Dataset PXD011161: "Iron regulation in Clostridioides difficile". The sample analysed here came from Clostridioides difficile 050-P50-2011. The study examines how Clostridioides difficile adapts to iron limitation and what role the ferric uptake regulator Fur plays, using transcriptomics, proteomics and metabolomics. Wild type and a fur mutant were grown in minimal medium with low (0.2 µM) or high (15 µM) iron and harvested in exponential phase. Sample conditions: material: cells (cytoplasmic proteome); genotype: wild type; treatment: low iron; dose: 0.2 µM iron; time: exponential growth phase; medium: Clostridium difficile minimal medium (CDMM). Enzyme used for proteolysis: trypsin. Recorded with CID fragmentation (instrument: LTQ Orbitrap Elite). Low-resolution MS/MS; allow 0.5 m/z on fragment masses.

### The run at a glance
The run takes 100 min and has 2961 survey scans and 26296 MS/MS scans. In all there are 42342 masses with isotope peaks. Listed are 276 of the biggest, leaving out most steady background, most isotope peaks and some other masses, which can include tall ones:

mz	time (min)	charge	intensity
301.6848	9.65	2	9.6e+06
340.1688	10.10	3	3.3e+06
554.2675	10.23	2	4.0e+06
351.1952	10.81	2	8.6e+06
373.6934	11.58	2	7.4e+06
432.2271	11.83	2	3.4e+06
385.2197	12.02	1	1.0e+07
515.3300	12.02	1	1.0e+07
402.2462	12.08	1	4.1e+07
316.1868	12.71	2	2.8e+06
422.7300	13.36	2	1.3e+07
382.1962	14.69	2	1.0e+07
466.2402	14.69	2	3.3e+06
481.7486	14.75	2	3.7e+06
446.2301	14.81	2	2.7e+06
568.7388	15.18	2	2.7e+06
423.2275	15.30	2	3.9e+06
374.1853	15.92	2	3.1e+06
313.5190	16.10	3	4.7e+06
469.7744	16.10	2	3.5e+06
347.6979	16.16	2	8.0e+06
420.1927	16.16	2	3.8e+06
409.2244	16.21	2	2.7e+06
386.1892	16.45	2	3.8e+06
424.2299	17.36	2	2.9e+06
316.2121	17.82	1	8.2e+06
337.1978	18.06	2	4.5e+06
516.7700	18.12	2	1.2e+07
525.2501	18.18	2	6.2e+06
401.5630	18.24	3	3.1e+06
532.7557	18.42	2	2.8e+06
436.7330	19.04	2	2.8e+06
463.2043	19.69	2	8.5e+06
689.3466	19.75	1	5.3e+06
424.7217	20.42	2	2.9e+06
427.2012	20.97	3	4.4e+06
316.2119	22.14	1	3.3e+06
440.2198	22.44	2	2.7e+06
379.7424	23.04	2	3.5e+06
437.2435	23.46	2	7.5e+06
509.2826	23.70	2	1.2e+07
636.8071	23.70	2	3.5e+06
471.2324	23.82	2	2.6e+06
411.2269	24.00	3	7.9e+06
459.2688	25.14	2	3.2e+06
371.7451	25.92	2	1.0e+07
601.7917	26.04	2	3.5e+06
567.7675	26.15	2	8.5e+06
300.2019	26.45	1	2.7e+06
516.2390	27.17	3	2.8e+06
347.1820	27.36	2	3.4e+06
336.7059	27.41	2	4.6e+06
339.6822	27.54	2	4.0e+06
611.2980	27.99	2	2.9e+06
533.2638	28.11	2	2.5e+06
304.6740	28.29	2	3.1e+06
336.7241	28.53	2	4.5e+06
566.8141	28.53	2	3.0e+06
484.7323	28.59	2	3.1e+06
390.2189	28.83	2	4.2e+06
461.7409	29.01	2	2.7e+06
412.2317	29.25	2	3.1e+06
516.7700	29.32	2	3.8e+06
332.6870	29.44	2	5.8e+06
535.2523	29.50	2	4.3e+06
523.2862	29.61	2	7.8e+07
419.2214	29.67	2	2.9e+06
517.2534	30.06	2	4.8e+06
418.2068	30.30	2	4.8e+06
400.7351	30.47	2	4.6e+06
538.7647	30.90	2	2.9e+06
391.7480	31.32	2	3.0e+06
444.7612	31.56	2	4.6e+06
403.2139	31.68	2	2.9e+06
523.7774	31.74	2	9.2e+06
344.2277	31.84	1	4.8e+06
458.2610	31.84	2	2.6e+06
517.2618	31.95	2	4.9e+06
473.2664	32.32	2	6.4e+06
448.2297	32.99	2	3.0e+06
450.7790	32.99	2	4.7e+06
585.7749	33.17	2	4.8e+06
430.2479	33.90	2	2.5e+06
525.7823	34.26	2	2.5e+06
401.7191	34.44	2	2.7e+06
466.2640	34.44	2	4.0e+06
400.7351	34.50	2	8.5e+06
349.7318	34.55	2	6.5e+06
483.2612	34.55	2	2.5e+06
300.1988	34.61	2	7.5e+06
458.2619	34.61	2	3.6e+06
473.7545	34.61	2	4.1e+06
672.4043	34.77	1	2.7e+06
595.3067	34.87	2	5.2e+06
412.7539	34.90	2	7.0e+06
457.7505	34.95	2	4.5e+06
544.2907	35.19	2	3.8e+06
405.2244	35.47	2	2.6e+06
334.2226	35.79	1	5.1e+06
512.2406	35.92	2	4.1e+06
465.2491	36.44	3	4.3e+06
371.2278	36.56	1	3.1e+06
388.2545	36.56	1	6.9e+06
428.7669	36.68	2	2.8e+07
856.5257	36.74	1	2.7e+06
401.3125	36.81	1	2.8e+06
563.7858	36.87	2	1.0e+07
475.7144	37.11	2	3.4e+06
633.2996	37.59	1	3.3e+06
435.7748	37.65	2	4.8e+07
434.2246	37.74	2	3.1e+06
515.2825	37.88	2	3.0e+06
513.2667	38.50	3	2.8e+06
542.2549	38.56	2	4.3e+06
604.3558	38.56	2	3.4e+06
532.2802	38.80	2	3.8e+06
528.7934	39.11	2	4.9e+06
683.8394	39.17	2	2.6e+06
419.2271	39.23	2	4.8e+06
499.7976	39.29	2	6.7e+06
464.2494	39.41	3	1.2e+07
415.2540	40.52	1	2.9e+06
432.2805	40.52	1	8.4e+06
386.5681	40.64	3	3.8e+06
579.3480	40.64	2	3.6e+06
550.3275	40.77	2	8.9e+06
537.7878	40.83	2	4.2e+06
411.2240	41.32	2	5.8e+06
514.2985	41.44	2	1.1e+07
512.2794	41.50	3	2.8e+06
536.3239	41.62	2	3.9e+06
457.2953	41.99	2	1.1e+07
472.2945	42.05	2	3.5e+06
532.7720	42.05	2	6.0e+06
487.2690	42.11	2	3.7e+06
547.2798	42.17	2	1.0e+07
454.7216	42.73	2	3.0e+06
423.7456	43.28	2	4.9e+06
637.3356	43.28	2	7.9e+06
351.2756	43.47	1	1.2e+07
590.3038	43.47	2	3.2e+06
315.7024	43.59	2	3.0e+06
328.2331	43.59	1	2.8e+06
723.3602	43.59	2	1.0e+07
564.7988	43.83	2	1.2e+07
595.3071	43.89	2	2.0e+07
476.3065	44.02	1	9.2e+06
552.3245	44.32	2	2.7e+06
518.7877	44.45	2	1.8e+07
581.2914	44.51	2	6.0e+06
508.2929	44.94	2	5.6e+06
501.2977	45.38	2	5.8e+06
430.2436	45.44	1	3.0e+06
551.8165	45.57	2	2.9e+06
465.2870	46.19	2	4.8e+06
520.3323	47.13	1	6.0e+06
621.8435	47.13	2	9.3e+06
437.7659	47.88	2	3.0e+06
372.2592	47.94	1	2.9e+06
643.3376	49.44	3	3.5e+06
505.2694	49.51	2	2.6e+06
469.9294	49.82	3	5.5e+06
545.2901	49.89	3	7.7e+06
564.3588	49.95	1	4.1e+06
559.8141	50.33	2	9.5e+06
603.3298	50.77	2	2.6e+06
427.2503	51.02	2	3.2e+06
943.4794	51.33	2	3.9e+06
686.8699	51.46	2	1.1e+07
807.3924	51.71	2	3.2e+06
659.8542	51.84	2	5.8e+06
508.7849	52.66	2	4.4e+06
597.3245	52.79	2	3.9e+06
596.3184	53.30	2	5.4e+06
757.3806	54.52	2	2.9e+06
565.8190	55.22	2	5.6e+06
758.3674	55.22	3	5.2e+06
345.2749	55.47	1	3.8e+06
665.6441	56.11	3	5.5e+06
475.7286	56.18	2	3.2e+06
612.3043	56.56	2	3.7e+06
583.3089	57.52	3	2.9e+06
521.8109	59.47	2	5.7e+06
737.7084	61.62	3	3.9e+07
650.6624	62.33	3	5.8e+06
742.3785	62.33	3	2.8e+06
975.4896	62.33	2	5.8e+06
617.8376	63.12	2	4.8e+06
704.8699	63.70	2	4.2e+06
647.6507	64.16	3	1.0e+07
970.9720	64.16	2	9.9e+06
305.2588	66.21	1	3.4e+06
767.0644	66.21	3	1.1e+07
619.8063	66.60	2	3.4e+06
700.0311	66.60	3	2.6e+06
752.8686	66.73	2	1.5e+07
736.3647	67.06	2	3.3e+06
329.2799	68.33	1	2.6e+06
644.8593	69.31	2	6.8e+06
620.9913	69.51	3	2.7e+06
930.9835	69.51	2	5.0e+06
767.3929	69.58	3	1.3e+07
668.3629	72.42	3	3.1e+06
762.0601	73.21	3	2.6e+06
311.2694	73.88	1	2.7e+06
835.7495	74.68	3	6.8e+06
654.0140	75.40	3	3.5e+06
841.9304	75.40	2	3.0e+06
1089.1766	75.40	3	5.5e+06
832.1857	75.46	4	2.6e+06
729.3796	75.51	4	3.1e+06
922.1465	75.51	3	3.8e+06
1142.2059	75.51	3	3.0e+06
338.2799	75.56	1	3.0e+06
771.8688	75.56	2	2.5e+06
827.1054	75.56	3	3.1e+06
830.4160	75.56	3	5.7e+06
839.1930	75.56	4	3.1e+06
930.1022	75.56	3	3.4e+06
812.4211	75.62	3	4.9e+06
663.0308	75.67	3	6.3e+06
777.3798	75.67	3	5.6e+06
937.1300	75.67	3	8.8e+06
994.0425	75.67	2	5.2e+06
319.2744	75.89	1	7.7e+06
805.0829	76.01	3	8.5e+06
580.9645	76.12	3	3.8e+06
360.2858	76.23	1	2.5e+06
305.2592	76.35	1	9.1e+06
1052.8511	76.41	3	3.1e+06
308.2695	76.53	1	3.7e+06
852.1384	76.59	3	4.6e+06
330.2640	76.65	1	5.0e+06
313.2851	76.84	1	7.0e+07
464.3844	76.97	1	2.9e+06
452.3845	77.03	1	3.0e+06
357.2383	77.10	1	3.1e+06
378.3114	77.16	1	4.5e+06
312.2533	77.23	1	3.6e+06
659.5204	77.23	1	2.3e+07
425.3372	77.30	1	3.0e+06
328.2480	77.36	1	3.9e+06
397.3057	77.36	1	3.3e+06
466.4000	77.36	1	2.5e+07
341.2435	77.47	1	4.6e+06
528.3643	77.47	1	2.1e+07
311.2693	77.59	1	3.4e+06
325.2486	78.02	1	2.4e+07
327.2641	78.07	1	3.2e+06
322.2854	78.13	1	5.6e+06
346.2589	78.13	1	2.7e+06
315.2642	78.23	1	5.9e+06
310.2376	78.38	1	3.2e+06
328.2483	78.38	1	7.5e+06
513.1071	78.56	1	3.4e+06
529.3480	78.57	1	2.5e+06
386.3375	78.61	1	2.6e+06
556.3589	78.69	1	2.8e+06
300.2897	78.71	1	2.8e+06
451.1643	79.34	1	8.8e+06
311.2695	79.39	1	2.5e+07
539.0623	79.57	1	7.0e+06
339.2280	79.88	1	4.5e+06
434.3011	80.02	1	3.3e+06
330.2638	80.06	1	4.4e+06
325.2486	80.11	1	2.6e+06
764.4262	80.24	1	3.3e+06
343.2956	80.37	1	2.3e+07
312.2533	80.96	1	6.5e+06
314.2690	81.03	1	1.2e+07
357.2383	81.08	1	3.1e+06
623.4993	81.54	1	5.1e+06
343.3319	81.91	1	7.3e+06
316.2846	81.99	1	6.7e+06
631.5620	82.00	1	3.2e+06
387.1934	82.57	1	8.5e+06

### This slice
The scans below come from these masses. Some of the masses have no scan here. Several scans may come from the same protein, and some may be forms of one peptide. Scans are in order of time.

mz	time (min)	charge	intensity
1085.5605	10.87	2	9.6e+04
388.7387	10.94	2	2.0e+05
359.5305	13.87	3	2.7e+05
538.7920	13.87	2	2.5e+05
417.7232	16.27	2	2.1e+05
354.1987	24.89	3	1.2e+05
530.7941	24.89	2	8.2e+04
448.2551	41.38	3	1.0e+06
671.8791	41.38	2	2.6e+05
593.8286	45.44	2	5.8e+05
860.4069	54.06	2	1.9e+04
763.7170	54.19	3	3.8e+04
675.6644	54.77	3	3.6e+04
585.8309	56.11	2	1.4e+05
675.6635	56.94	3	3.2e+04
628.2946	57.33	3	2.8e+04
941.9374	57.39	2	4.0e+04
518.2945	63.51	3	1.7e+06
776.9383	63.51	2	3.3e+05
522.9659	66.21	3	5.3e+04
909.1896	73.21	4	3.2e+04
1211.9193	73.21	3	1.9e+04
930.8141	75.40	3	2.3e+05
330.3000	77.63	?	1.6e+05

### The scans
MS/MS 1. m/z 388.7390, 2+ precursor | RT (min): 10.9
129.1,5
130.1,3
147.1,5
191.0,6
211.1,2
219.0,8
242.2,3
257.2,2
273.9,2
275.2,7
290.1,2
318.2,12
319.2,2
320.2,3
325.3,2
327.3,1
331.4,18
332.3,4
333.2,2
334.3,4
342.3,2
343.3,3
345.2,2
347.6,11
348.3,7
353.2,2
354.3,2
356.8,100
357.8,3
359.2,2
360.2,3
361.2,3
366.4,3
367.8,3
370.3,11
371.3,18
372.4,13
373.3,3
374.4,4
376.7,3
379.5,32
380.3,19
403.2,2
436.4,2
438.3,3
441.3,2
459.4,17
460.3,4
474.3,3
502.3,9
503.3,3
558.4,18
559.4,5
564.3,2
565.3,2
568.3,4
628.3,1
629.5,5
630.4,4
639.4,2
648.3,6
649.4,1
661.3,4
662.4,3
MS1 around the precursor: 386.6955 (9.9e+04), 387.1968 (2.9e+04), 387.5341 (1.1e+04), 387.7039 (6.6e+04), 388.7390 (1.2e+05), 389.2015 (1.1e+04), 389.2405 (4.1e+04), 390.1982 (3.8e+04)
Peaks accounted for:
- 379.5: precursor-H2O^2
- 558.4: y5
- 371.3: y3-NH3 or b4-H2O
- 459.4: y4
- 318.2: b3
- 370.3: y3-H2O
- 502.3: b5
- 219.0: b2
- 275.2: y2
- 191.0: a2
- 559.4: y5+i
- 147.1: y1
- 129.1: y1-H2O
- 629.5: y6
- 460.3: y4+i
- 630.4: b6
- 361.2: a4
- 474.3: a5
- 503.3: b5+i
Best match: M[+15.9949]AVAIKK
Confidence: moderate, 80%
Source protein: Phosphoribosylformylglycinamidine synthase (purL, Q18CW3), if the peptide is right

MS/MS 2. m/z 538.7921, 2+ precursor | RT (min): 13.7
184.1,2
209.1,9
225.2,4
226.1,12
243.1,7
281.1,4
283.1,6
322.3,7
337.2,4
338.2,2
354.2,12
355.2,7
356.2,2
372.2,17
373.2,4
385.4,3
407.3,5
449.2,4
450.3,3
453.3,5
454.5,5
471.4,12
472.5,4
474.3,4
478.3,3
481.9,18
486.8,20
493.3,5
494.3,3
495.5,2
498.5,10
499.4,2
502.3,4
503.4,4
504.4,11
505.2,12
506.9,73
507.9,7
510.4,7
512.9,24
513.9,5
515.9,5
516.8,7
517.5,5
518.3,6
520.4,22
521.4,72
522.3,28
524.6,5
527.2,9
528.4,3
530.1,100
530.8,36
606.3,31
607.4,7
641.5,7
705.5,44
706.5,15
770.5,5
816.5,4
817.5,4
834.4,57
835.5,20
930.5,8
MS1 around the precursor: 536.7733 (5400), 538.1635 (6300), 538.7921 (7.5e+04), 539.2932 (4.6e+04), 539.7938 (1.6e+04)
Peaks accounted for:
- 530.1: precursor-H2O^2
- 834.4: y7
- 705.5: y6
- 530.8: precursor-NH3^2
- 606.3: y5
- 835.5: y7+i
- 481.9: y8^2
- 372.2: b3
- 706.5: y6+i
- 226.1: b2-NH3
- 471.4: b4
- 354.2: b3-H2O
- 930.5: b8
- 243.1: b2
- 607.4: y5+i
- 518.3: y4-NH3
- 407.3: y3
- 453.3: b4-H2O
- 472.5: b4+i
- 225.2: b2-H2O
- 373.2: b3+i
- 816.5: y7-H2O
Best match: NKEVAQM[+15.9949]IK
Confidence: very strong, 99%
Source protein: Phosphoribosylformylglycinamidine synthase (purL, Q18CW3)

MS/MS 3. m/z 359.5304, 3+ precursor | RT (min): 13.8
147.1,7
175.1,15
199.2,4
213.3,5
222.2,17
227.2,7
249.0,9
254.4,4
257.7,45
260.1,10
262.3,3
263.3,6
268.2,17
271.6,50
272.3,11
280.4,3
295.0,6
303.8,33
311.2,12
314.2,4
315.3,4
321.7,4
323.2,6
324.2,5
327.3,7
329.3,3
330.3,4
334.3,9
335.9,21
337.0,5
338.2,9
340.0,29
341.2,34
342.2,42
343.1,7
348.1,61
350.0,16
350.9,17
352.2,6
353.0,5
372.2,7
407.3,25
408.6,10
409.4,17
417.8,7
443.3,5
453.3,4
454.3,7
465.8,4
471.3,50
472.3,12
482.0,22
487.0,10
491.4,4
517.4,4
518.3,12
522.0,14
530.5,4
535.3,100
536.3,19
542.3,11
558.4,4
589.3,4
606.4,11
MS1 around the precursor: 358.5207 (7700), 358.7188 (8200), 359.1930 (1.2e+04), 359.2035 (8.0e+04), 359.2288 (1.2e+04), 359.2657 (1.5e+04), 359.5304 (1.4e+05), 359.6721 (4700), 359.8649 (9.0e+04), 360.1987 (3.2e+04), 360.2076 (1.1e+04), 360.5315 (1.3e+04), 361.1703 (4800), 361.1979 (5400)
The same neutral mass as scan 2, at another charge and at about the same time. Recurring here: scan 2's b3, b4, y3, y5 and y8^2.
Peaks accounted for:
- 535.3: y4
- 471.3: b4
- 271.6: b5^2
- 303.8: y5^2
- 407.3: y3
- 482.0: y8^2
- 335.9: b6^2
- 536.3: y4+i
- 268.2: y4^2
- 472.3: b4+i
- 606.4: y5
- 542.3: b5
- 260.1: y2
- 147.1: y1
- 372.2: b3
Best match: NKEVAQM[+15.9949]IK
Confidence: very strong, 99%
Source protein: Phosphoribosylformylglycinamidine synthase (purL, Q18CW3)

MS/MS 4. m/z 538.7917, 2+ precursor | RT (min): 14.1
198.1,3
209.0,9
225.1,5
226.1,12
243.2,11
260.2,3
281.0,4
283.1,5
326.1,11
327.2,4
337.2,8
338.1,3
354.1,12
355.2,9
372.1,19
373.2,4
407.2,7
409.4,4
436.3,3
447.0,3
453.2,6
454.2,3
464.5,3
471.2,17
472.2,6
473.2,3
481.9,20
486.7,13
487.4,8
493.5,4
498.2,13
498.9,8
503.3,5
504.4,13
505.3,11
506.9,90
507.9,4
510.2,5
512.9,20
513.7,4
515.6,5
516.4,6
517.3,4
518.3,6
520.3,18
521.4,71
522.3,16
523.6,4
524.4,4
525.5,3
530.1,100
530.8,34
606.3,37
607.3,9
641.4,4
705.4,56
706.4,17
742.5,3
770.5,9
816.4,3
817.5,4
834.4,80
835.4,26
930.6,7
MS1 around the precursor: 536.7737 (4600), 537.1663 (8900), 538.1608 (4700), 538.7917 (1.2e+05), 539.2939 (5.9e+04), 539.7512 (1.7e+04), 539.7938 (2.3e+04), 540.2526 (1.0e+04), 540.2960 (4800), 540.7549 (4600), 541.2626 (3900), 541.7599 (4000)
The same neutral mass as scan 3, at another charge and at about the same time. Shared peaks include that scan's b3, b4, y2, y3, y5 and y8^2.
Peaks accounted for:
- 530.1: precursor-H2O^2
- 834.4: y7
- 705.4: y6
- 606.3: y5
- 530.8: precursor-NH3^2
- 835.4: y7+i
- 481.9: y8^2
- 372.1: b3
- 706.4: y6+i
- 471.2: b4
- 226.1: b2-NH3
- 354.1: b3-H2O
- 243.2: b2
- 607.3: y5+i
- 407.2: y3
- 930.6: b8
- 453.2: b4-H2O
- 518.3: y4-NH3
- 472.2: b4+i
- 225.1: b2-H2O
- 373.2: b3+i
- 816.4: y7-H2O
- 260.2: y2
Best match: NKEVAQM[+15.9949]IK
Confidence: very strong, 99%
Source protein: Phosphoribosylformylglycinamidine synthase (purL, Q18CW3)

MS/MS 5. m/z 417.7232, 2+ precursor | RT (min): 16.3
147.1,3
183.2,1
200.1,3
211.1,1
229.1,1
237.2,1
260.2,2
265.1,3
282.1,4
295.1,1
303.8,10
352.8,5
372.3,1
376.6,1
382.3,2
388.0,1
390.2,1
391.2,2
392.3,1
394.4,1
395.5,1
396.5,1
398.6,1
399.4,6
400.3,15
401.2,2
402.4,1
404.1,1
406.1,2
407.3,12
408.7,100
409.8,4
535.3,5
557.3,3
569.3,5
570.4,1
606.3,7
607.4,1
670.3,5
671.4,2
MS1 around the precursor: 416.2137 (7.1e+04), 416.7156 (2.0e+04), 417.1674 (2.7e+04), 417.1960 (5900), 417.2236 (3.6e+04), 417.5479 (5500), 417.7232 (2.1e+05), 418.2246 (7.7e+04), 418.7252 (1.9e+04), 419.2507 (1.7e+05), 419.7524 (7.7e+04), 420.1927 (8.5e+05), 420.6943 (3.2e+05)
Against scan 4, this peptide measures about 242.14 Da lighter. Recurring here: scan 4's y2, y3 and y5.
Peaks accounted for:
- 408.7: precursor-H2O^2
- 400.3: a4
- 407.3: y3
- 303.8: y5^2
- 606.3: y5
- 670.3: b6-H2O
- 535.3: y4
- 282.1: b3-H2O
- 557.3: b5-H2O
- 147.1: y1
- 260.2: y2
- 607.4: y5+i
Best match: EVAQM[+15.9949]IK
Confidence: very strong, 99%
Source protein: Phosphoribosylformylglycinamidine synthase (purL, Q18CW3)

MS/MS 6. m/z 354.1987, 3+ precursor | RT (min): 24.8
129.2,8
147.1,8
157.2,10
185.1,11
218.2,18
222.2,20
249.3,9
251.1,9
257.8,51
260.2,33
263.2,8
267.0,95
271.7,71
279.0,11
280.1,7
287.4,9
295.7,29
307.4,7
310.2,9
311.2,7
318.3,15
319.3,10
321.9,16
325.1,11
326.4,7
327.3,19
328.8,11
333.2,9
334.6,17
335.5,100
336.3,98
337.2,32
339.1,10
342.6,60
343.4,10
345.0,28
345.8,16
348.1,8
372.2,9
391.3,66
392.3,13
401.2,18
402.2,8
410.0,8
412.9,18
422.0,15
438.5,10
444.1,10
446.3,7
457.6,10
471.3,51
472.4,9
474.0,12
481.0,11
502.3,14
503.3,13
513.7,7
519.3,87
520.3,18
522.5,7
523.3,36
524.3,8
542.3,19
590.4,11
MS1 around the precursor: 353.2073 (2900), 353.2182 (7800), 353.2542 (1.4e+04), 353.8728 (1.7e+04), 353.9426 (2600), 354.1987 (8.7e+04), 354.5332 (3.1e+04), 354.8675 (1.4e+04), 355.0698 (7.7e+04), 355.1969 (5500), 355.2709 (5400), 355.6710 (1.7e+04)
Compared with scan 4, the neutral mass is about 15.99 Da lighter. The peaks in common include that scan's b3, b4 and y2. Moved by the same mass, divided by the ion's charge: scan 4's y3 to 391.3, y5 to 590.4, y8^2 to 474.0.
Peaks accounted for:
- 335.5: b6^2
- 519.3: y4
- 271.7: b5^2
- 391.3: y3
- 471.3: b4
- 260.2: y2
- 295.7: y5^2
- 542.3: b5
- 520.3: y4+i
- 392.3: y3+i
- 474.0: y8^2
- 590.4: y5
- 372.2: b3
- 472.4: b4+i
- 410.0: y7^2
- 147.1: y1
- 129.2: y1-H2O
Best match: NKEVAQMIK
Confidence: very strong, 99%
Source protein: Phosphoribosylformylglycinamidine synthase (purL, Q18CW3)

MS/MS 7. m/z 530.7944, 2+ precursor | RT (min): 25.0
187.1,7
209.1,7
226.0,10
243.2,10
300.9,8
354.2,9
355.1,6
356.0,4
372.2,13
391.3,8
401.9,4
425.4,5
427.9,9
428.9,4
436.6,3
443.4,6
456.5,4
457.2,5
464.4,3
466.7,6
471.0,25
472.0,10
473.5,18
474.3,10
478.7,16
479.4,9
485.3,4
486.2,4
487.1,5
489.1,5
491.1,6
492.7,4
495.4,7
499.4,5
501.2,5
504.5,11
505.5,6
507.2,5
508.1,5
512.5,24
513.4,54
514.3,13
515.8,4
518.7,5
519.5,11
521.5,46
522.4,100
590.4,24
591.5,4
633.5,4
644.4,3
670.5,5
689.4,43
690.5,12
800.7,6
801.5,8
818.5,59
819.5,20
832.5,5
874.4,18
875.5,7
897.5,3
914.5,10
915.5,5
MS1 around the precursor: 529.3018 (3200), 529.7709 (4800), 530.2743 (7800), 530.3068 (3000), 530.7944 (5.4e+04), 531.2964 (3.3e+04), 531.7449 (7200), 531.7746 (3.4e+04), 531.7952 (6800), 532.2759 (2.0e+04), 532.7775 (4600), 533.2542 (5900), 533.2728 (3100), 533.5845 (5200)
The same neutral mass as scan 6, at another charge and at about the same time. The peaks in common include that scan's b3, y3, y4 and y5.
Peaks accounted for:
- 818.5: y7
- 521.5: precursor-H2O^2
- 689.4: y6
- 590.4: y5
- 819.5: y7+i
- 372.2: b3
- 690.5: y6+i
- 519.5: y4
- 226.0: b2-NH3
- 243.2: b2
- 914.5: b8
- 354.2: b3-H2O
- 801.5: b7
- 391.3: y3
- 915.5: b8+i
- 670.5: b6
- 591.5: y5+i
- 897.5: b8-NH3
Best match: NKEVAQMIK
Confidence: very strong, 99%
Source protein: Phosphoribosylformylglycinamidine synthase (purL, Q18CW3)

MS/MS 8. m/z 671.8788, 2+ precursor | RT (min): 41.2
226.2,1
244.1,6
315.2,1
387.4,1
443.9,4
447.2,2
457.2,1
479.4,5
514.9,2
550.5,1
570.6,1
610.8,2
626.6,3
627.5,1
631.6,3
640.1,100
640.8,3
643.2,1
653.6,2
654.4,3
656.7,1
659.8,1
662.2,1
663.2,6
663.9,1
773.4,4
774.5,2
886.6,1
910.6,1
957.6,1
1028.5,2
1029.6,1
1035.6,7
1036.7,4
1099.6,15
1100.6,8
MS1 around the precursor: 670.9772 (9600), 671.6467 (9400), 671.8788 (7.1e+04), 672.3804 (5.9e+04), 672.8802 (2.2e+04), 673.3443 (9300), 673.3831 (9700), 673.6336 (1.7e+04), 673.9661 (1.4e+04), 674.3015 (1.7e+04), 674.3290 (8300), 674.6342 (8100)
Peaks accounted for:
- 1099.6: b11
- 1100.6: b11+i
- 244.1: y2
- 479.4: b9^2
- 773.4: b7
- 443.9: b8^2
- 1028.5: b10
- 774.5: b7+i
- 1029.6: b10+i
- 315.2: y3
Best match: RM[+15.9949]EIGAVIAAAPK
Confidence: very strong, 99%
Source protein: Phosphoribosylformylglycinamidine synthase (purL, Q18CW3)

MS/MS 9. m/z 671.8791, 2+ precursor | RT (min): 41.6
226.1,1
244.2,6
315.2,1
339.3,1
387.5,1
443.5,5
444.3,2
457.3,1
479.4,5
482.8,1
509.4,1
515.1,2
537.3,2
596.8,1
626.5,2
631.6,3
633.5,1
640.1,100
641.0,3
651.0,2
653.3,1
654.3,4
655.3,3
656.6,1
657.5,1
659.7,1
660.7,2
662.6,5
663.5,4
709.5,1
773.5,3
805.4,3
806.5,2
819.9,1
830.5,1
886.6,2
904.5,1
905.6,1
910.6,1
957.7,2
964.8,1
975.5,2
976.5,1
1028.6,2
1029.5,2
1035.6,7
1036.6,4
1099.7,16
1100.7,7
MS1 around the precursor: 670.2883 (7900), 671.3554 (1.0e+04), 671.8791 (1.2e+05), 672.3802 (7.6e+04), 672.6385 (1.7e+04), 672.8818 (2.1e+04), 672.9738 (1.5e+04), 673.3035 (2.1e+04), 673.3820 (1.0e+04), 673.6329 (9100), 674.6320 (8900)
Same precursor as scan 8 and at about the same time. The peaks in common include scan 8's b7, b9^2, b10, b11 and y2.
Peaks accounted for:
- 1099.7: b11
- 1100.7: b11+i
- 244.2: y2
- 479.4: b9^2
- 773.5: b7
- 1028.6: b10
- 1029.5: b10+i
Best match: RM[+15.9949]EIGAVIAAAPK
Confidence: very strong, 99%
Source protein: Phosphoribosylformylglycinamidine synthase (purL, Q18CW3)

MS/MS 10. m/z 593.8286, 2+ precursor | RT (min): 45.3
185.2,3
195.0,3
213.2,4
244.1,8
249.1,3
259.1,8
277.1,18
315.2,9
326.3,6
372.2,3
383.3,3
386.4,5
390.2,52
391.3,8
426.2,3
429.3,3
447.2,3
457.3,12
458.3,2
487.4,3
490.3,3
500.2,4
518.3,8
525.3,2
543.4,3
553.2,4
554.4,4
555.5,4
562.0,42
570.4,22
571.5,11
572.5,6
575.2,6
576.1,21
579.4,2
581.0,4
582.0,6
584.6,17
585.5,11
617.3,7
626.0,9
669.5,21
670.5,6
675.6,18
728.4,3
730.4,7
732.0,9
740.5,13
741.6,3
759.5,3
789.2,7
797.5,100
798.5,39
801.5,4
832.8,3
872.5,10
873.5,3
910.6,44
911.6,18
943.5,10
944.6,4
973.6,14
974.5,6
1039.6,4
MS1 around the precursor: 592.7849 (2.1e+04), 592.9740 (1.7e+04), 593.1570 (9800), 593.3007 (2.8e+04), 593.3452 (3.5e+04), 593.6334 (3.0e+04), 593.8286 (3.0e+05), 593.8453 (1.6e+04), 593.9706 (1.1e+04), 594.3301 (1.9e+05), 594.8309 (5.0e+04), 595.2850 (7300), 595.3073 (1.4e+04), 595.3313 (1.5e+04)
Against scan 8, this peptide measures about 156.10 Da lighter. The peaks in common include scan 8's y2 and y3. Shifted by that mass: scan 8's b7 to 617.3 (b6 here), b10 to 872.5 (b9 here), b11 to 943.5 (b10 here).
Peaks accounted for:
- 797.5: y9
- 390.2: b3
- 910.6: y10
- 798.5: y9+i
- 570.4: y6
- 669.5: y7
- 911.6: y10+i
- 277.1: b2
- 740.5: y8
- 457.3: y5
- 943.5: b10
- 872.5: b9
- 315.2: y3
- 259.1: b2-H2O
- 391.3: b3+i
- 518.3: b5
- 244.1: y2
- 730.4: b7
- 617.3: b6
- 670.5: y7+i
- 386.4: y4
- 944.6: b10+i
- 1039.6: y11
- 801.5: b8
- 500.2: b5-H2O
- 372.2: b3-H2O
- 741.6: y8+i
- 447.2: b4
- 490.3: a5
- 249.1: a2
- 429.3: b4-H2O
- 873.5: b9+i
- 458.3: y5+i
Best match: M[+15.9949]EIGAVIAAAPK
Confidence: very strong, 99%
Source protein: Phosphoribosylformylglycinamidine synthase (purL, Q18CW3)

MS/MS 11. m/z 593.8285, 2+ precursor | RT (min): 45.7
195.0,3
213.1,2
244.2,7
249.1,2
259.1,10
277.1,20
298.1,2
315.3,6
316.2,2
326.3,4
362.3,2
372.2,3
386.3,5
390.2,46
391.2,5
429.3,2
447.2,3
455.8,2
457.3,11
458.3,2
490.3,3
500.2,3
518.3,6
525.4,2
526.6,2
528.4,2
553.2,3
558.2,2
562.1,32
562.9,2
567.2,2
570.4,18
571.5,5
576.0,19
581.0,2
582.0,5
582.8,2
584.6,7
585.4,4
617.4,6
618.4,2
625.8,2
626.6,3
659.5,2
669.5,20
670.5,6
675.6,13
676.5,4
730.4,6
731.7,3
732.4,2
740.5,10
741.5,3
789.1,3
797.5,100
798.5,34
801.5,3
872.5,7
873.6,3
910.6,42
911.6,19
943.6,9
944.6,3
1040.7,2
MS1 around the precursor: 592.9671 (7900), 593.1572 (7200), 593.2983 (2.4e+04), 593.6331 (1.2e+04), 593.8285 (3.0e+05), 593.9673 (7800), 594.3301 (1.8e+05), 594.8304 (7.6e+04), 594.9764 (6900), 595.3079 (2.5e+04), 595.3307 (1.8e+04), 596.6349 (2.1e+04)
The same precursor as scan 10 and at about the same time. The peaks in common include that scan's y3, y4, y5, y6, y7, y8, y9 and y10.
Peaks accounted for:
- 797.5: y9
- 390.2: b3
- 910.6: y10
- 798.5: y9+i
- 277.1: b2
- 669.5: y7
- 911.6: y10+i
- 570.4: y6
- 457.3: y5
- 740.5: y8
- 259.1: b2-H2O
- 943.6: b10
- 244.2: y2
- 872.5: b9
- 518.3: b5
- 617.4: b6
- 670.5: y7+i
- 315.3: y3
- 730.4: b7
- 391.2: b3+i
- 386.3: y4
- 571.5: y6+i
- 944.6: b10+i
- 741.5: y8+i
- 873.6: b9+i
- 801.5: b8
- 447.2: b4
- 372.2: b3-H2O
- 500.2: b5-H2O
- 490.3: a5
- 298.1: y3-NH3
- 458.3: y5+i
- 249.1: a2
- 429.3: b4-H2O
- 618.4: b6+i
Best match: M[+15.9949]EIGAVIAAAPK
Confidence: very strong, 99%
Source protein: Phosphoribosylformylglycinamidine synthase (purL, Q18CW3)

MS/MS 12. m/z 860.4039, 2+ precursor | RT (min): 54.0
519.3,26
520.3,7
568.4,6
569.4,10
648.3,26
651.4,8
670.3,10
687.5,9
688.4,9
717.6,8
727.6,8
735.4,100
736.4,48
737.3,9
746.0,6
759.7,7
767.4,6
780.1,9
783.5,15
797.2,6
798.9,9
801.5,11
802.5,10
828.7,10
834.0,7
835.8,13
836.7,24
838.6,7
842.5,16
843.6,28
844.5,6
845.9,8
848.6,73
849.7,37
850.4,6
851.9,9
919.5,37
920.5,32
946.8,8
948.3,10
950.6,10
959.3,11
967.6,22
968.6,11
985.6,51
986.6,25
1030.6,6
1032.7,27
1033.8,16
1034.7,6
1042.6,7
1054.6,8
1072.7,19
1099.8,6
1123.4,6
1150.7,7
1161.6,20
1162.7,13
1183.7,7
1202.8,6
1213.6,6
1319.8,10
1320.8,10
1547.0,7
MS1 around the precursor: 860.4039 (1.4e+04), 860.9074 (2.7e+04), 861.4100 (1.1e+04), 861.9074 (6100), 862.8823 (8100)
Peaks accounted for:
- 735.4: y6
- 848.6: y7
- 985.6: b10
- 736.4: y6+i
- 849.7: y7+i
- 919.5: y8
- 1032.7: y9
- 519.3: y4
- 648.3: y5
- 986.6: b10+i
- 967.6: b10-H2O
- 1161.6: y10
- 1072.7: b11
- 1033.8: y9+i
- 783.5: b8-H2O
- 1162.7: y10+i
- 801.5: b8
- 968.6: b10-H2O+i
- 1320.8: y12+i
- 1319.8: y12
- 670.3: b7-H2O
- 688.4: b7
- 1054.6: b11-H2O
- 651.4: y12-H2O^2
- 1183.7: b12-H2O
- 520.3: y4+i
Best match: DGLDGTELAISESQER
Confidence: very strong, 99%
Source protein: Phosphoribosylformylglycinamidine synthase (purL, Q18CW3)

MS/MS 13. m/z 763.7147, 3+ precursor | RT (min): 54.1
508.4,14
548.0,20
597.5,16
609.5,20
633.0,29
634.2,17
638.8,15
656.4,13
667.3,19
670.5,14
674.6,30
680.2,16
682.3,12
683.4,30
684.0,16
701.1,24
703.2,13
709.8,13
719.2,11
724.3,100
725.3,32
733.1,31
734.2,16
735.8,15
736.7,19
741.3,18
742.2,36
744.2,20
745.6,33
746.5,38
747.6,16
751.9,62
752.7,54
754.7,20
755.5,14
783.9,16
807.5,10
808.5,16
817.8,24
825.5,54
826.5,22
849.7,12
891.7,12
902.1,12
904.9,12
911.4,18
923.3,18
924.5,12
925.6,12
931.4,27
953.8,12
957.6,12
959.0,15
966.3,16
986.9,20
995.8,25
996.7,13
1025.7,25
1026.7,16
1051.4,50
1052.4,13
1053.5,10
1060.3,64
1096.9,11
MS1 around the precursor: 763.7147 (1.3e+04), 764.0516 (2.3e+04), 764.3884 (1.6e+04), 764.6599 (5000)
Peaks accounted for:
- 724.3: y6 or b14-H2O^2
- 1060.3: y19^2
- 825.5: y7
- 733.1: b14^2
- 683.4: b13^2
- 674.6: b13-H2O^2
- 633.0: b12^2
- 931.4: y17^2
- 995.8: y18^2
- 1025.7: y9
- 817.8: y15^2
- 826.5: y7+i
- 548.0: b10^2
- 609.5: y5
- 667.3: y12^2
- 1026.7: y9+i
- 597.5: b11^2
- 508.4: y4
- 656.4: b6
- 891.7: b17^2
- 957.6: b9
Best match: AVEENLEATHVATVTDTGYLR
Confidence: very strong, 99%
Source protein: Phosphoribosylformylglycinamidine synthase (purL, Q18CW3)

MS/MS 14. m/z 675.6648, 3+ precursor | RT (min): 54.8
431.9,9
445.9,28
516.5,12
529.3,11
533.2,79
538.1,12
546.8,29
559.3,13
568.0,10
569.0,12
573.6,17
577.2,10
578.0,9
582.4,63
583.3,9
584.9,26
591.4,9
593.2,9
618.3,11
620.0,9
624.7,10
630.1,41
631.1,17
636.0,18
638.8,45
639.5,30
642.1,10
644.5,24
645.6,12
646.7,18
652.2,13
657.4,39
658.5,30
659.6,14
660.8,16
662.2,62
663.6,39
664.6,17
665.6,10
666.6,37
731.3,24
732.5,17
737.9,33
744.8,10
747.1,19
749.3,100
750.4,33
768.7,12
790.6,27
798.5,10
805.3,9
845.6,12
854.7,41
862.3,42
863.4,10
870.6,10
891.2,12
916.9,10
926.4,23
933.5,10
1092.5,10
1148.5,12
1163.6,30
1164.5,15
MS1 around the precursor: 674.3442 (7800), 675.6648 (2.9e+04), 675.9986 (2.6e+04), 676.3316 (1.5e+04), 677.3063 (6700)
Peaks accounted for:
- 749.3: y6 or b7
- 533.2: y4
- 582.4: b11^2
- 662.2: y5
- 638.8: y11^2 or b12^2
- 862.3: y7
- 854.7: b16^2
- 737.9: b14-H2O^2
- 546.8: b10^2
- 790.6: b15^2
- 731.3: b7-H2O or y6-H2O
- 863.4: y7+i
- 1092.5: b10
- 577.2: b5
- 933.5: y8
- 431.9: y7^2
Best match: KYDGLDGTELAISESQE[+14.0157]R
Confidence: strong, 90%
Source protein: Phosphoribosylformylglycinamidine synthase (purL, Q18CW3)

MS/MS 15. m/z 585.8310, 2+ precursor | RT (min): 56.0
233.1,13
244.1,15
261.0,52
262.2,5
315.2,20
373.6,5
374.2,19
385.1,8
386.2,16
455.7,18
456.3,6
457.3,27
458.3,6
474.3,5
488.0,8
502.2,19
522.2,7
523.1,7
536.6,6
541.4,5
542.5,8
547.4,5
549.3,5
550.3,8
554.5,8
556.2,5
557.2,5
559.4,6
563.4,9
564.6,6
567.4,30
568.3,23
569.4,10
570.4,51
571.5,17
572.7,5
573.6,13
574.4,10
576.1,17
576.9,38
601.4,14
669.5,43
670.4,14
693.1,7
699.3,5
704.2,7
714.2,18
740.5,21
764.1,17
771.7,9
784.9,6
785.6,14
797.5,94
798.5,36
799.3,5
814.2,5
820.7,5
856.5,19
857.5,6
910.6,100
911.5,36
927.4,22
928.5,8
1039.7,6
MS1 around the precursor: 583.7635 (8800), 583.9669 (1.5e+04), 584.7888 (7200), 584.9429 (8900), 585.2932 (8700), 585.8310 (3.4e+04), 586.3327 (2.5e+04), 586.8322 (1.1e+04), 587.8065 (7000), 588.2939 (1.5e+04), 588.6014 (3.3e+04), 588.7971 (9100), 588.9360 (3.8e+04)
Relative to scan 11, the neutral mass is about 15.99 Da lighter. The peaks in common include scan 11's y3, y4, y5, y6, y7, y8, y9 and y10. Moved by the same mass: scan 11's b2 to 261.0, b3 to 374.2, b5 to 502.2, b6 to 601.4, b9 to 856.5.
Peaks accounted for:
- 910.6: y10
- 797.5: y9
- 261.0: b2
- 570.4: y6
- 669.5: y7
- 576.9: precursor-H2O^2
- 798.5: y9+i
- 911.5: y10+i
- 457.3: y5
- 927.4: b10
- 740.5: y8
- 315.2: y3
- 502.2: b5
- 856.5: b9
- 374.2: b3
- 455.7: y10^2
- 571.5: y6+i
- 386.2: y4
- 244.1: y2
- 670.4: y7+i
- 601.4: b6
- 233.1: a2
- 928.5: b10+i
- 1039.7: y11
- 857.5: b9+i
- 458.3: y5+i
- 474.3: a5
Best match: MEIGAVIAAAPK
Confidence: very strong, 99%
Source protein: Phosphoribosylformylglycinamidine synthase (purL, Q18CW3)

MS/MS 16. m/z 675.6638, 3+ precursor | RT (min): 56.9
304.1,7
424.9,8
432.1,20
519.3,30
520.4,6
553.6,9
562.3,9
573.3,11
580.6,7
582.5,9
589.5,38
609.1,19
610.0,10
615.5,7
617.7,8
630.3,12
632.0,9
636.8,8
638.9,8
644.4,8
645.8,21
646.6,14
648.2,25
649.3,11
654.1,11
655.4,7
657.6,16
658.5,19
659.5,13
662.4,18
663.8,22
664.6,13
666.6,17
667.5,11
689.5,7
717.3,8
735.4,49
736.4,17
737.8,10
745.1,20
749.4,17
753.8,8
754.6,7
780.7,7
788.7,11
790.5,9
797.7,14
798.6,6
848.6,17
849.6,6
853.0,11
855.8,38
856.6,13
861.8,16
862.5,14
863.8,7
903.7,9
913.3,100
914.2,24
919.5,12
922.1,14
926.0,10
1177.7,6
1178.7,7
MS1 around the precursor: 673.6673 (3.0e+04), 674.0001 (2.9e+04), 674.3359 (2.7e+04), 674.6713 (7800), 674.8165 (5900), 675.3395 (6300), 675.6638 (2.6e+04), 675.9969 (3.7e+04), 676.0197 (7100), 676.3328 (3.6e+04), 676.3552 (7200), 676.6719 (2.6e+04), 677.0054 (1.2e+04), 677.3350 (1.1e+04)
Peaks accounted for: no assignments
Best match: no confident match

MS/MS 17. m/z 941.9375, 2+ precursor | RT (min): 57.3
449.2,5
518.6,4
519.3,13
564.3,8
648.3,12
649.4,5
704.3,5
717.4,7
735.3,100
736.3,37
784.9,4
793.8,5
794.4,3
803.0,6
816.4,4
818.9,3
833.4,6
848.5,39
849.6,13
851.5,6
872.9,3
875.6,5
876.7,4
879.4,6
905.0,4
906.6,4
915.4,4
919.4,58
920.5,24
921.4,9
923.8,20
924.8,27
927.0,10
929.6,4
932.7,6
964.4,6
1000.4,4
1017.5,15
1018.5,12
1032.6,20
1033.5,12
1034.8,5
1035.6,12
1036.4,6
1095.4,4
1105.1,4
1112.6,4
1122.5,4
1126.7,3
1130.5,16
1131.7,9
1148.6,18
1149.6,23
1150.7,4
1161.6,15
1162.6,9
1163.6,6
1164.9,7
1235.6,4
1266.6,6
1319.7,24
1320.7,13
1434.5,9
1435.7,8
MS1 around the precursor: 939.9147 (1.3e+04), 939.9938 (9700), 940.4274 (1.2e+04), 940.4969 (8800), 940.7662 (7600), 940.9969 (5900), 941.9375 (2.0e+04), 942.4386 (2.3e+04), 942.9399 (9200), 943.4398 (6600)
Against scan 12, this peptide measures about 163.07 Da heavier. The peaks in common include scan 12's y4, y5, y6, y7, y8, y9, y10 and y12. Shifted by that mass: scan 12's b8 to 964.4 (b9 here), b10 to 1148.6 (b11 here), b11 to 1235.6 (b12 here).
Peaks accounted for:
- 735.3: y6
- 919.4: y8
- 848.5: y7
- 736.3: y6+i
- 1319.7: y12
- 920.5: y8+i
- 1032.6: y9
- 1148.6: b11
- 1130.5: b11-H2O
- 1161.6: y10
- 1017.5: b10-H2O
- 1320.7: y12+i
- 849.6: y7+i
- 519.3: y4
- 648.3: y5
- 1033.5: y9+i
- 1035.6: b10
- 1018.5: b10-H2O+i
- 1131.7: b11-H2O+i
- 1162.6: y10+i
- 564.3: b5
- 803.0: y15^2
- 1036.4: b10+i
- 833.4: b8-H2O
- 964.4: b9
- 704.3: b7-H2O
- 449.2: b4
- 649.4: y5+i
- 1235.6: b12
Best match: YDGLDGTELAISESQER
Confidence: very strong, 99%
Source protein: Phosphoribosylformylglycinamidine synthase (purL, Q18CW3)

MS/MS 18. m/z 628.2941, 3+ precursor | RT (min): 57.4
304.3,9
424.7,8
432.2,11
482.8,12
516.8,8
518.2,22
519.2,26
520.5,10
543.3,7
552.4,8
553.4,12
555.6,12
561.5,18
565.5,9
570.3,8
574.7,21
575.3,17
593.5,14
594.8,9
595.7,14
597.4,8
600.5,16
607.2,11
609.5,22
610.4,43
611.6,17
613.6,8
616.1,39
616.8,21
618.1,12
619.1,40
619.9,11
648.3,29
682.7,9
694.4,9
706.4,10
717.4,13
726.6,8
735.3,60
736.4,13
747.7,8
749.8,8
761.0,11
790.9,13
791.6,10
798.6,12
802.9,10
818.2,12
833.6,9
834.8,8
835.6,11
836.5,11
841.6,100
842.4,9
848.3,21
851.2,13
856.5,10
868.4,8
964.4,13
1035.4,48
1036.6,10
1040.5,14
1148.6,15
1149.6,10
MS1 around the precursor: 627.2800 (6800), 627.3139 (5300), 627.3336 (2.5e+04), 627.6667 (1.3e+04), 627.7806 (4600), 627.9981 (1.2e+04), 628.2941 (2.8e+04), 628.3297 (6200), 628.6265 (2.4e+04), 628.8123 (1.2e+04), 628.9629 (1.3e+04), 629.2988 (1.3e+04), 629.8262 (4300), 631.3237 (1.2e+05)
Same neutral mass as scan 17, in a different charge state and at about the same time. Recurring here: that scan's b9, b10, b11, y4, y5, y6, y7 and y15^2.
Peaks accounted for:
- 735.3: y6
- 1035.4: b10
- 648.3: y5
- 519.2: y4
- 518.2: b10^2
- 848.3: y7
- 574.7: b11^2
- 1148.6: b11
- 964.4: b9
- 736.4: y6+i
- 851.2: b8
- 482.8: b9^2
- 432.2: y3
- 802.9: y15^2
- 1036.6: b10+i
- 1149.6: b11+i
- 304.3: y2
- 726.6: b14^2
- 424.7: y7^2
- 516.8: y9^2
Best match: YDGLDGTELAISESQER
Confidence: very strong, 99%
Source protein: Phosphoribosylformylglycinamidine synthase (purL, Q18CW3)

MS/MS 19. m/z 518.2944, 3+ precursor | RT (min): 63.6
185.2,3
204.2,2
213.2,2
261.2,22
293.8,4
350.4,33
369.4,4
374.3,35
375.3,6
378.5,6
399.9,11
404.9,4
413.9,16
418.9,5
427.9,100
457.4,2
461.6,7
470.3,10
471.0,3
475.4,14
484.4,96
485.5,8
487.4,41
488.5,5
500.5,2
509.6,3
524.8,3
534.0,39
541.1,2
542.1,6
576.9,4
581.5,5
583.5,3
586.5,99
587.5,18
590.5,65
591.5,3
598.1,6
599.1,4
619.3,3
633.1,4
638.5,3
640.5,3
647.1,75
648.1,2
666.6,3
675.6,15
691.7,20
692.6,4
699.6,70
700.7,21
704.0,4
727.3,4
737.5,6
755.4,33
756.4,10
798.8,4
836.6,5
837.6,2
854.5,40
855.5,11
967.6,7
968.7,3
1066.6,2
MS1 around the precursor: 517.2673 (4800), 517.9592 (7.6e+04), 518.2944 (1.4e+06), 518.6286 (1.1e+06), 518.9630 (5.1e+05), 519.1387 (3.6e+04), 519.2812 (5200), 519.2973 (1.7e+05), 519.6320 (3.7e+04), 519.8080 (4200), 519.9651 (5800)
Peaks accounted for:
- 427.9: b8^2
- 586.5: y6
- 484.4: b9^2
- 647.1: b12^2
- 699.6: y7
- 590.5: b11^2
- 487.4: y5
- 854.5: b8
- 534.0: b10^2
- 374.3: y4
- 350.4: y7^2
- 755.4: b7
- 261.2: y3
- 700.7: y7+i
- 587.5: y6+i
- 675.6: b13^2
- 475.4: b9-H2O^2 or y14^3
- 855.5: b8+i
- 399.9: y8^2
- 756.4: b7+i
- 967.6: b9
- 375.3: y4+i
- 488.5: y5+i
- 293.8: y6^2
- 583.5: b5
- 968.7: b9+i
- 640.5: b6
- 457.4: y9^2
- 204.2: y2
- 1066.6: b10
Best match: ERPEAGDVIVLLGGK
Confidence: very strong, 99%
Source protein: Phosphoribosylformylglycinamidine synthase (purL, Q18CW3)

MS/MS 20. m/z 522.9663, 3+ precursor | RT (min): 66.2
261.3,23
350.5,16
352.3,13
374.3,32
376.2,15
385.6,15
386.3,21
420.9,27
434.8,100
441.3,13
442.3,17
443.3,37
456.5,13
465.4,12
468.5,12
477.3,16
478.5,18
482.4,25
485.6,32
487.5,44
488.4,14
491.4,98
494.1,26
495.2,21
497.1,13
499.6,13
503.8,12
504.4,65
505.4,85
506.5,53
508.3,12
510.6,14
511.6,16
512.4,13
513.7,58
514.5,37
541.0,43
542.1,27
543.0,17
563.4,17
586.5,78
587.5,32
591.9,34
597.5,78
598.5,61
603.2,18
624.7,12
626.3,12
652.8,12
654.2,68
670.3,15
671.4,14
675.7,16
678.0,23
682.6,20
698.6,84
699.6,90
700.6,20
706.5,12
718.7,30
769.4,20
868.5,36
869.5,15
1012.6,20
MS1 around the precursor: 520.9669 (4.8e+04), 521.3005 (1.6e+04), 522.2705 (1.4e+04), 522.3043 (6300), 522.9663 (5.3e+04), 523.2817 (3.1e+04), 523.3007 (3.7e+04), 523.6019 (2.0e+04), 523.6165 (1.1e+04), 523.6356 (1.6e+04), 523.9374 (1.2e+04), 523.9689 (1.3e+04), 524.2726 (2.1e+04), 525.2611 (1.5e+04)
Peaks accounted for:
- 434.8: b8^2
- 491.4: b9^2
- 699.6: y7
- 597.5: b11^2
- 586.5: y6
- 654.2: b12^2
- 487.5: y5
- 541.0: b10^2
- 868.5: b8
- 374.3: y4
- 485.6: y10^2
- 587.5: y6+i
- 482.4: b9-H2O^2
- 261.3: y3
- 700.6: y7+i
- 769.4: b7
- 682.6: b13^2
- 350.5: y7^2
- 869.5: b8+i
- 385.6: b7^2
- 376.2: b7-H2O^2
- 488.4: y5+i
- 508.3: b4-H2O
Best match: E[+14.0157]RPEAGDVIVLLGGK
Confidence: very weak, 30%
Other possibilities: ERPE[+14.0157]AGDVIVLLGGK, very weak, 30%; ERPEAGD[+14.0157]VIVLLGGK, very weak, 20%
Too few site-determining ions to place the modification firmly.
Source protein: Phosphoribosylformylglycinamidine synthase (purL, Q18CW3)

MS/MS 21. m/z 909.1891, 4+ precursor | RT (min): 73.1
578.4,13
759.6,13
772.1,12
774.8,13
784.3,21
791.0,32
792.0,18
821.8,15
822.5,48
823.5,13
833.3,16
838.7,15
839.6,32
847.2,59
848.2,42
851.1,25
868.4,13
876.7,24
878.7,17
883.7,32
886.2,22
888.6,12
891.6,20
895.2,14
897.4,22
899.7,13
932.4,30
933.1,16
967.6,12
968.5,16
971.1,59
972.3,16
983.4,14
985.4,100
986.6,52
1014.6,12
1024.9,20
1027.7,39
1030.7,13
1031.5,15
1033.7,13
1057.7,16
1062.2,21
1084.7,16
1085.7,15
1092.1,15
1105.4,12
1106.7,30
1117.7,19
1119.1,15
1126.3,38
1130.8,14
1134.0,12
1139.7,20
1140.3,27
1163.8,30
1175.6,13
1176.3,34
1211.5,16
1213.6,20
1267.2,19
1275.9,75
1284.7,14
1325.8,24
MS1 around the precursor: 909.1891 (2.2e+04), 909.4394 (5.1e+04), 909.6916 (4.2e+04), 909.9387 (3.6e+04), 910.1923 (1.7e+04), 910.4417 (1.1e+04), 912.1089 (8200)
Peaks accounted for:
- 985.4: y8
- 1275.9: b25^2
- 971.1: y18^2
- 986.6: y8+i
- 822.5: y7
- 1027.7: y19^2
- 1126.3: b22^2
- 791.0: b15^2
- 932.4: b18^2
- 886.2: y16^2
- 1062.2: b21^2
- 1213.6: y10
- 1211.5: b24^2
- 1084.7: y9
- 1031.5: b10
- 1284.7: y11
- 1033.7: b20^2
- 1175.6: b23^2
- 823.5: y7+i
- 578.4: y5
Best match: ITTEAAHGYSSYGNQIGLTTGQVAEVYDENFVAK
Confidence: strong, 90%
Source protein: Phosphoribosylformylglycinamidine synthase (purL, Q18CW3)

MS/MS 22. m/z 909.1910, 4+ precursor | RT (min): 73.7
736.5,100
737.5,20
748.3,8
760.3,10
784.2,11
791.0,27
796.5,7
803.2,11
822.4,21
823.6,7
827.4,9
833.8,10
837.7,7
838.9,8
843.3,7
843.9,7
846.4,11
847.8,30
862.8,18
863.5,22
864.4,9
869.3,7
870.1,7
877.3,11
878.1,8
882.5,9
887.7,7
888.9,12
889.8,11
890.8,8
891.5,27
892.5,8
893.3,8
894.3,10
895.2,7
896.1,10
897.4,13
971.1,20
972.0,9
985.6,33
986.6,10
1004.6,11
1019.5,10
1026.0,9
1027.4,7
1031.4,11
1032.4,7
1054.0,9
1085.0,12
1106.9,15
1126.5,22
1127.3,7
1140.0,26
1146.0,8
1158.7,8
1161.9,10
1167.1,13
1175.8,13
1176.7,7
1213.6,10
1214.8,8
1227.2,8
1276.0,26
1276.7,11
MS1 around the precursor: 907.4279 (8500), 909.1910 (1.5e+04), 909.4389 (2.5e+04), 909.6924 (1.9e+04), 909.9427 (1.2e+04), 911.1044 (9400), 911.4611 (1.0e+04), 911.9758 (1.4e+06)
The same precursor as scan 21. The peaks in common include that scan's b10, b15^2, b23^2, y7, y8, y10 and y18^2.
Peaks accounted for:
- 985.6: y8
- 791.0: b15^2
- 822.4: y7
- 971.1: y18^2
- 1175.8: b23^2
- 1031.4: b10
- 986.6: y8+i
- 1213.6: y10
- 1032.4: b10+i
Best match: ITTEAAHGYSSYGNQIGLTTGQVAEVYDENFVAK
Confidence: strong, 90%
Source protein: Phosphoribosylformylglycinamidine synthase (purL, Q18CW3)

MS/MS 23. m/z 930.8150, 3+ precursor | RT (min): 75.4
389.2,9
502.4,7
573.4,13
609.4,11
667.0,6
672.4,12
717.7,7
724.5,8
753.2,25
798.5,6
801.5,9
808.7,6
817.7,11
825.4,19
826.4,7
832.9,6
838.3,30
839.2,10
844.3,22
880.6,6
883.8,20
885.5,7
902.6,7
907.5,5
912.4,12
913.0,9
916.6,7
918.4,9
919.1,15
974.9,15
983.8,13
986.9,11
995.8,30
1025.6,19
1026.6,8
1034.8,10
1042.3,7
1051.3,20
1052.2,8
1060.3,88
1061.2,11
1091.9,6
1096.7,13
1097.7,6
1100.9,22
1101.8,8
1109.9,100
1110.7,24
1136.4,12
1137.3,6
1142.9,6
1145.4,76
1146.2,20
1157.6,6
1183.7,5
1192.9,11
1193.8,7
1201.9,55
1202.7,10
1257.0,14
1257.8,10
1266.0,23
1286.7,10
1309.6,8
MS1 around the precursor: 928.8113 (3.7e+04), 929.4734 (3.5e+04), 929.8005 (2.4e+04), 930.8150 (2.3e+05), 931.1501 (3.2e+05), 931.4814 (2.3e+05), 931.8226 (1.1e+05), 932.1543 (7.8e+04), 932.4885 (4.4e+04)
Compared with scan 13, the neutral mass is about 501.30 Da heavier. Recurring here: that scan's y5, y7, y9, y12^2, y15^2, y18^2 and y19^2. Moved by the same mass, divided by the ion's charge: scan 13's b6 to 1157.6 (b10 here), b10^2 to 798.5 (b14^2 here), b12^2 to 883.8 (b16^2 here), b14^2 to 983.8 (b18^2 here).
Peaks accounted for:
- 1109.9: y20^2
- 1060.3: y19^2
- 1145.4: y21^2
- 1201.9: y22^2
- 995.8: y18^2
- 753.2: y14^2
- 1266.0: y23^2
- 844.3: y23^3
- 883.8: b16^2
- 1025.6: y9
- 825.4: y7
- 1096.7: y10
- 983.8: b18^2
- 573.4: b5
- 672.4: b6
- 817.7: y15^2
- 609.4: y5
- 1286.7: b11
- 801.5: b7
- 389.2: b3
- 1026.6: y9+i
- 724.5: y6
- 826.4: y7+i
- 502.4: b4
- 902.6: a8
- 717.7: y13^2
- 667.0: y12^2
- 1097.7: y10+i
- 1157.6: b10
- 798.5: b14^2
- 1091.9: b20^2
- 907.5: y8-NH3
Best match: FIQLAVEENLEATHVATVTDTGYLR
Confidence: very strong, 99%
Source protein: Phosphoribosylformylglycinamidine synthase (purL, Q18CW3)

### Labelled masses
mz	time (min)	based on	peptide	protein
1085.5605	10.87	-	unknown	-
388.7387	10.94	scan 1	M[+15.9949]AVAIKK (uncertain)	purL, if the peptide is right
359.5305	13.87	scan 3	NKEVAQM[+15.9949]IK	purL
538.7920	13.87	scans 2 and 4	NKEVAQM[+15.9949]IK	purL
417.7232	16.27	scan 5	EVAQM[+15.9949]IK	purL
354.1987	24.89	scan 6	NKEVAQMIK	purL
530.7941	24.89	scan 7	NKEVAQMIK	purL
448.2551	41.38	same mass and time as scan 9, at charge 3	RM[+15.9949]EIGAVIAAAPK	purL
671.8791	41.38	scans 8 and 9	RM[+15.9949]EIGAVIAAAPK	purL
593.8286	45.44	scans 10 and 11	M[+15.9949]EIGAVIAAAPK	purL
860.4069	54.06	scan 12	DGLDGTELAISESQER	purL
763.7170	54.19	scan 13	AVEENLEATHVATVTDTGYLR	purL
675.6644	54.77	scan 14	KYDGLDGTELAISESQE[+14.0157]R	purL
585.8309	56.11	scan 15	MEIGAVIAAAPK	purL
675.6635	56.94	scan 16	unknown	-
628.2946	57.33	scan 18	YDGLDGTELAISESQER	purL
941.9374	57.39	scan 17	YDGLDGTELAISESQER	purL
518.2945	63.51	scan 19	ERPEAGDVIVLLGGK	purL
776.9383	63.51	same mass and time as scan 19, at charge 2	ERPEAGDVIVLLGGK	purL
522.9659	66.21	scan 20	E[+14.0157]RPEAGDVIVLLGGK (site uncertain)	purL
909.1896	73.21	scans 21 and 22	ITTEAAHGYSSYGNQIGLTTGQVAEVYDENFVAK	purL
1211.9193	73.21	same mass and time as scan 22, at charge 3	ITTEAAHGYSSYGNQIGLTTGQVAEVYDENFVAK	purL
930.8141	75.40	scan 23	FIQLAVEENLEATHVATVTDTGYLR	purL
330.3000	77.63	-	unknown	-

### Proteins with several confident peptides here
- Scans 2, 3, 4, 5, 6, 7, 8, 9, 10, 11, 12, 13, 14, 15, 17, 18, 19, 20, 21, 22 and 23: 11 peptides of Phosphoribosylformylglycinamidine synthase (purL, Q18CW3). These scans cover residues 393-439, 445-459, 504-512, 543-560 and 573-597 of its 1268 residues. Scan 1 may belong here too.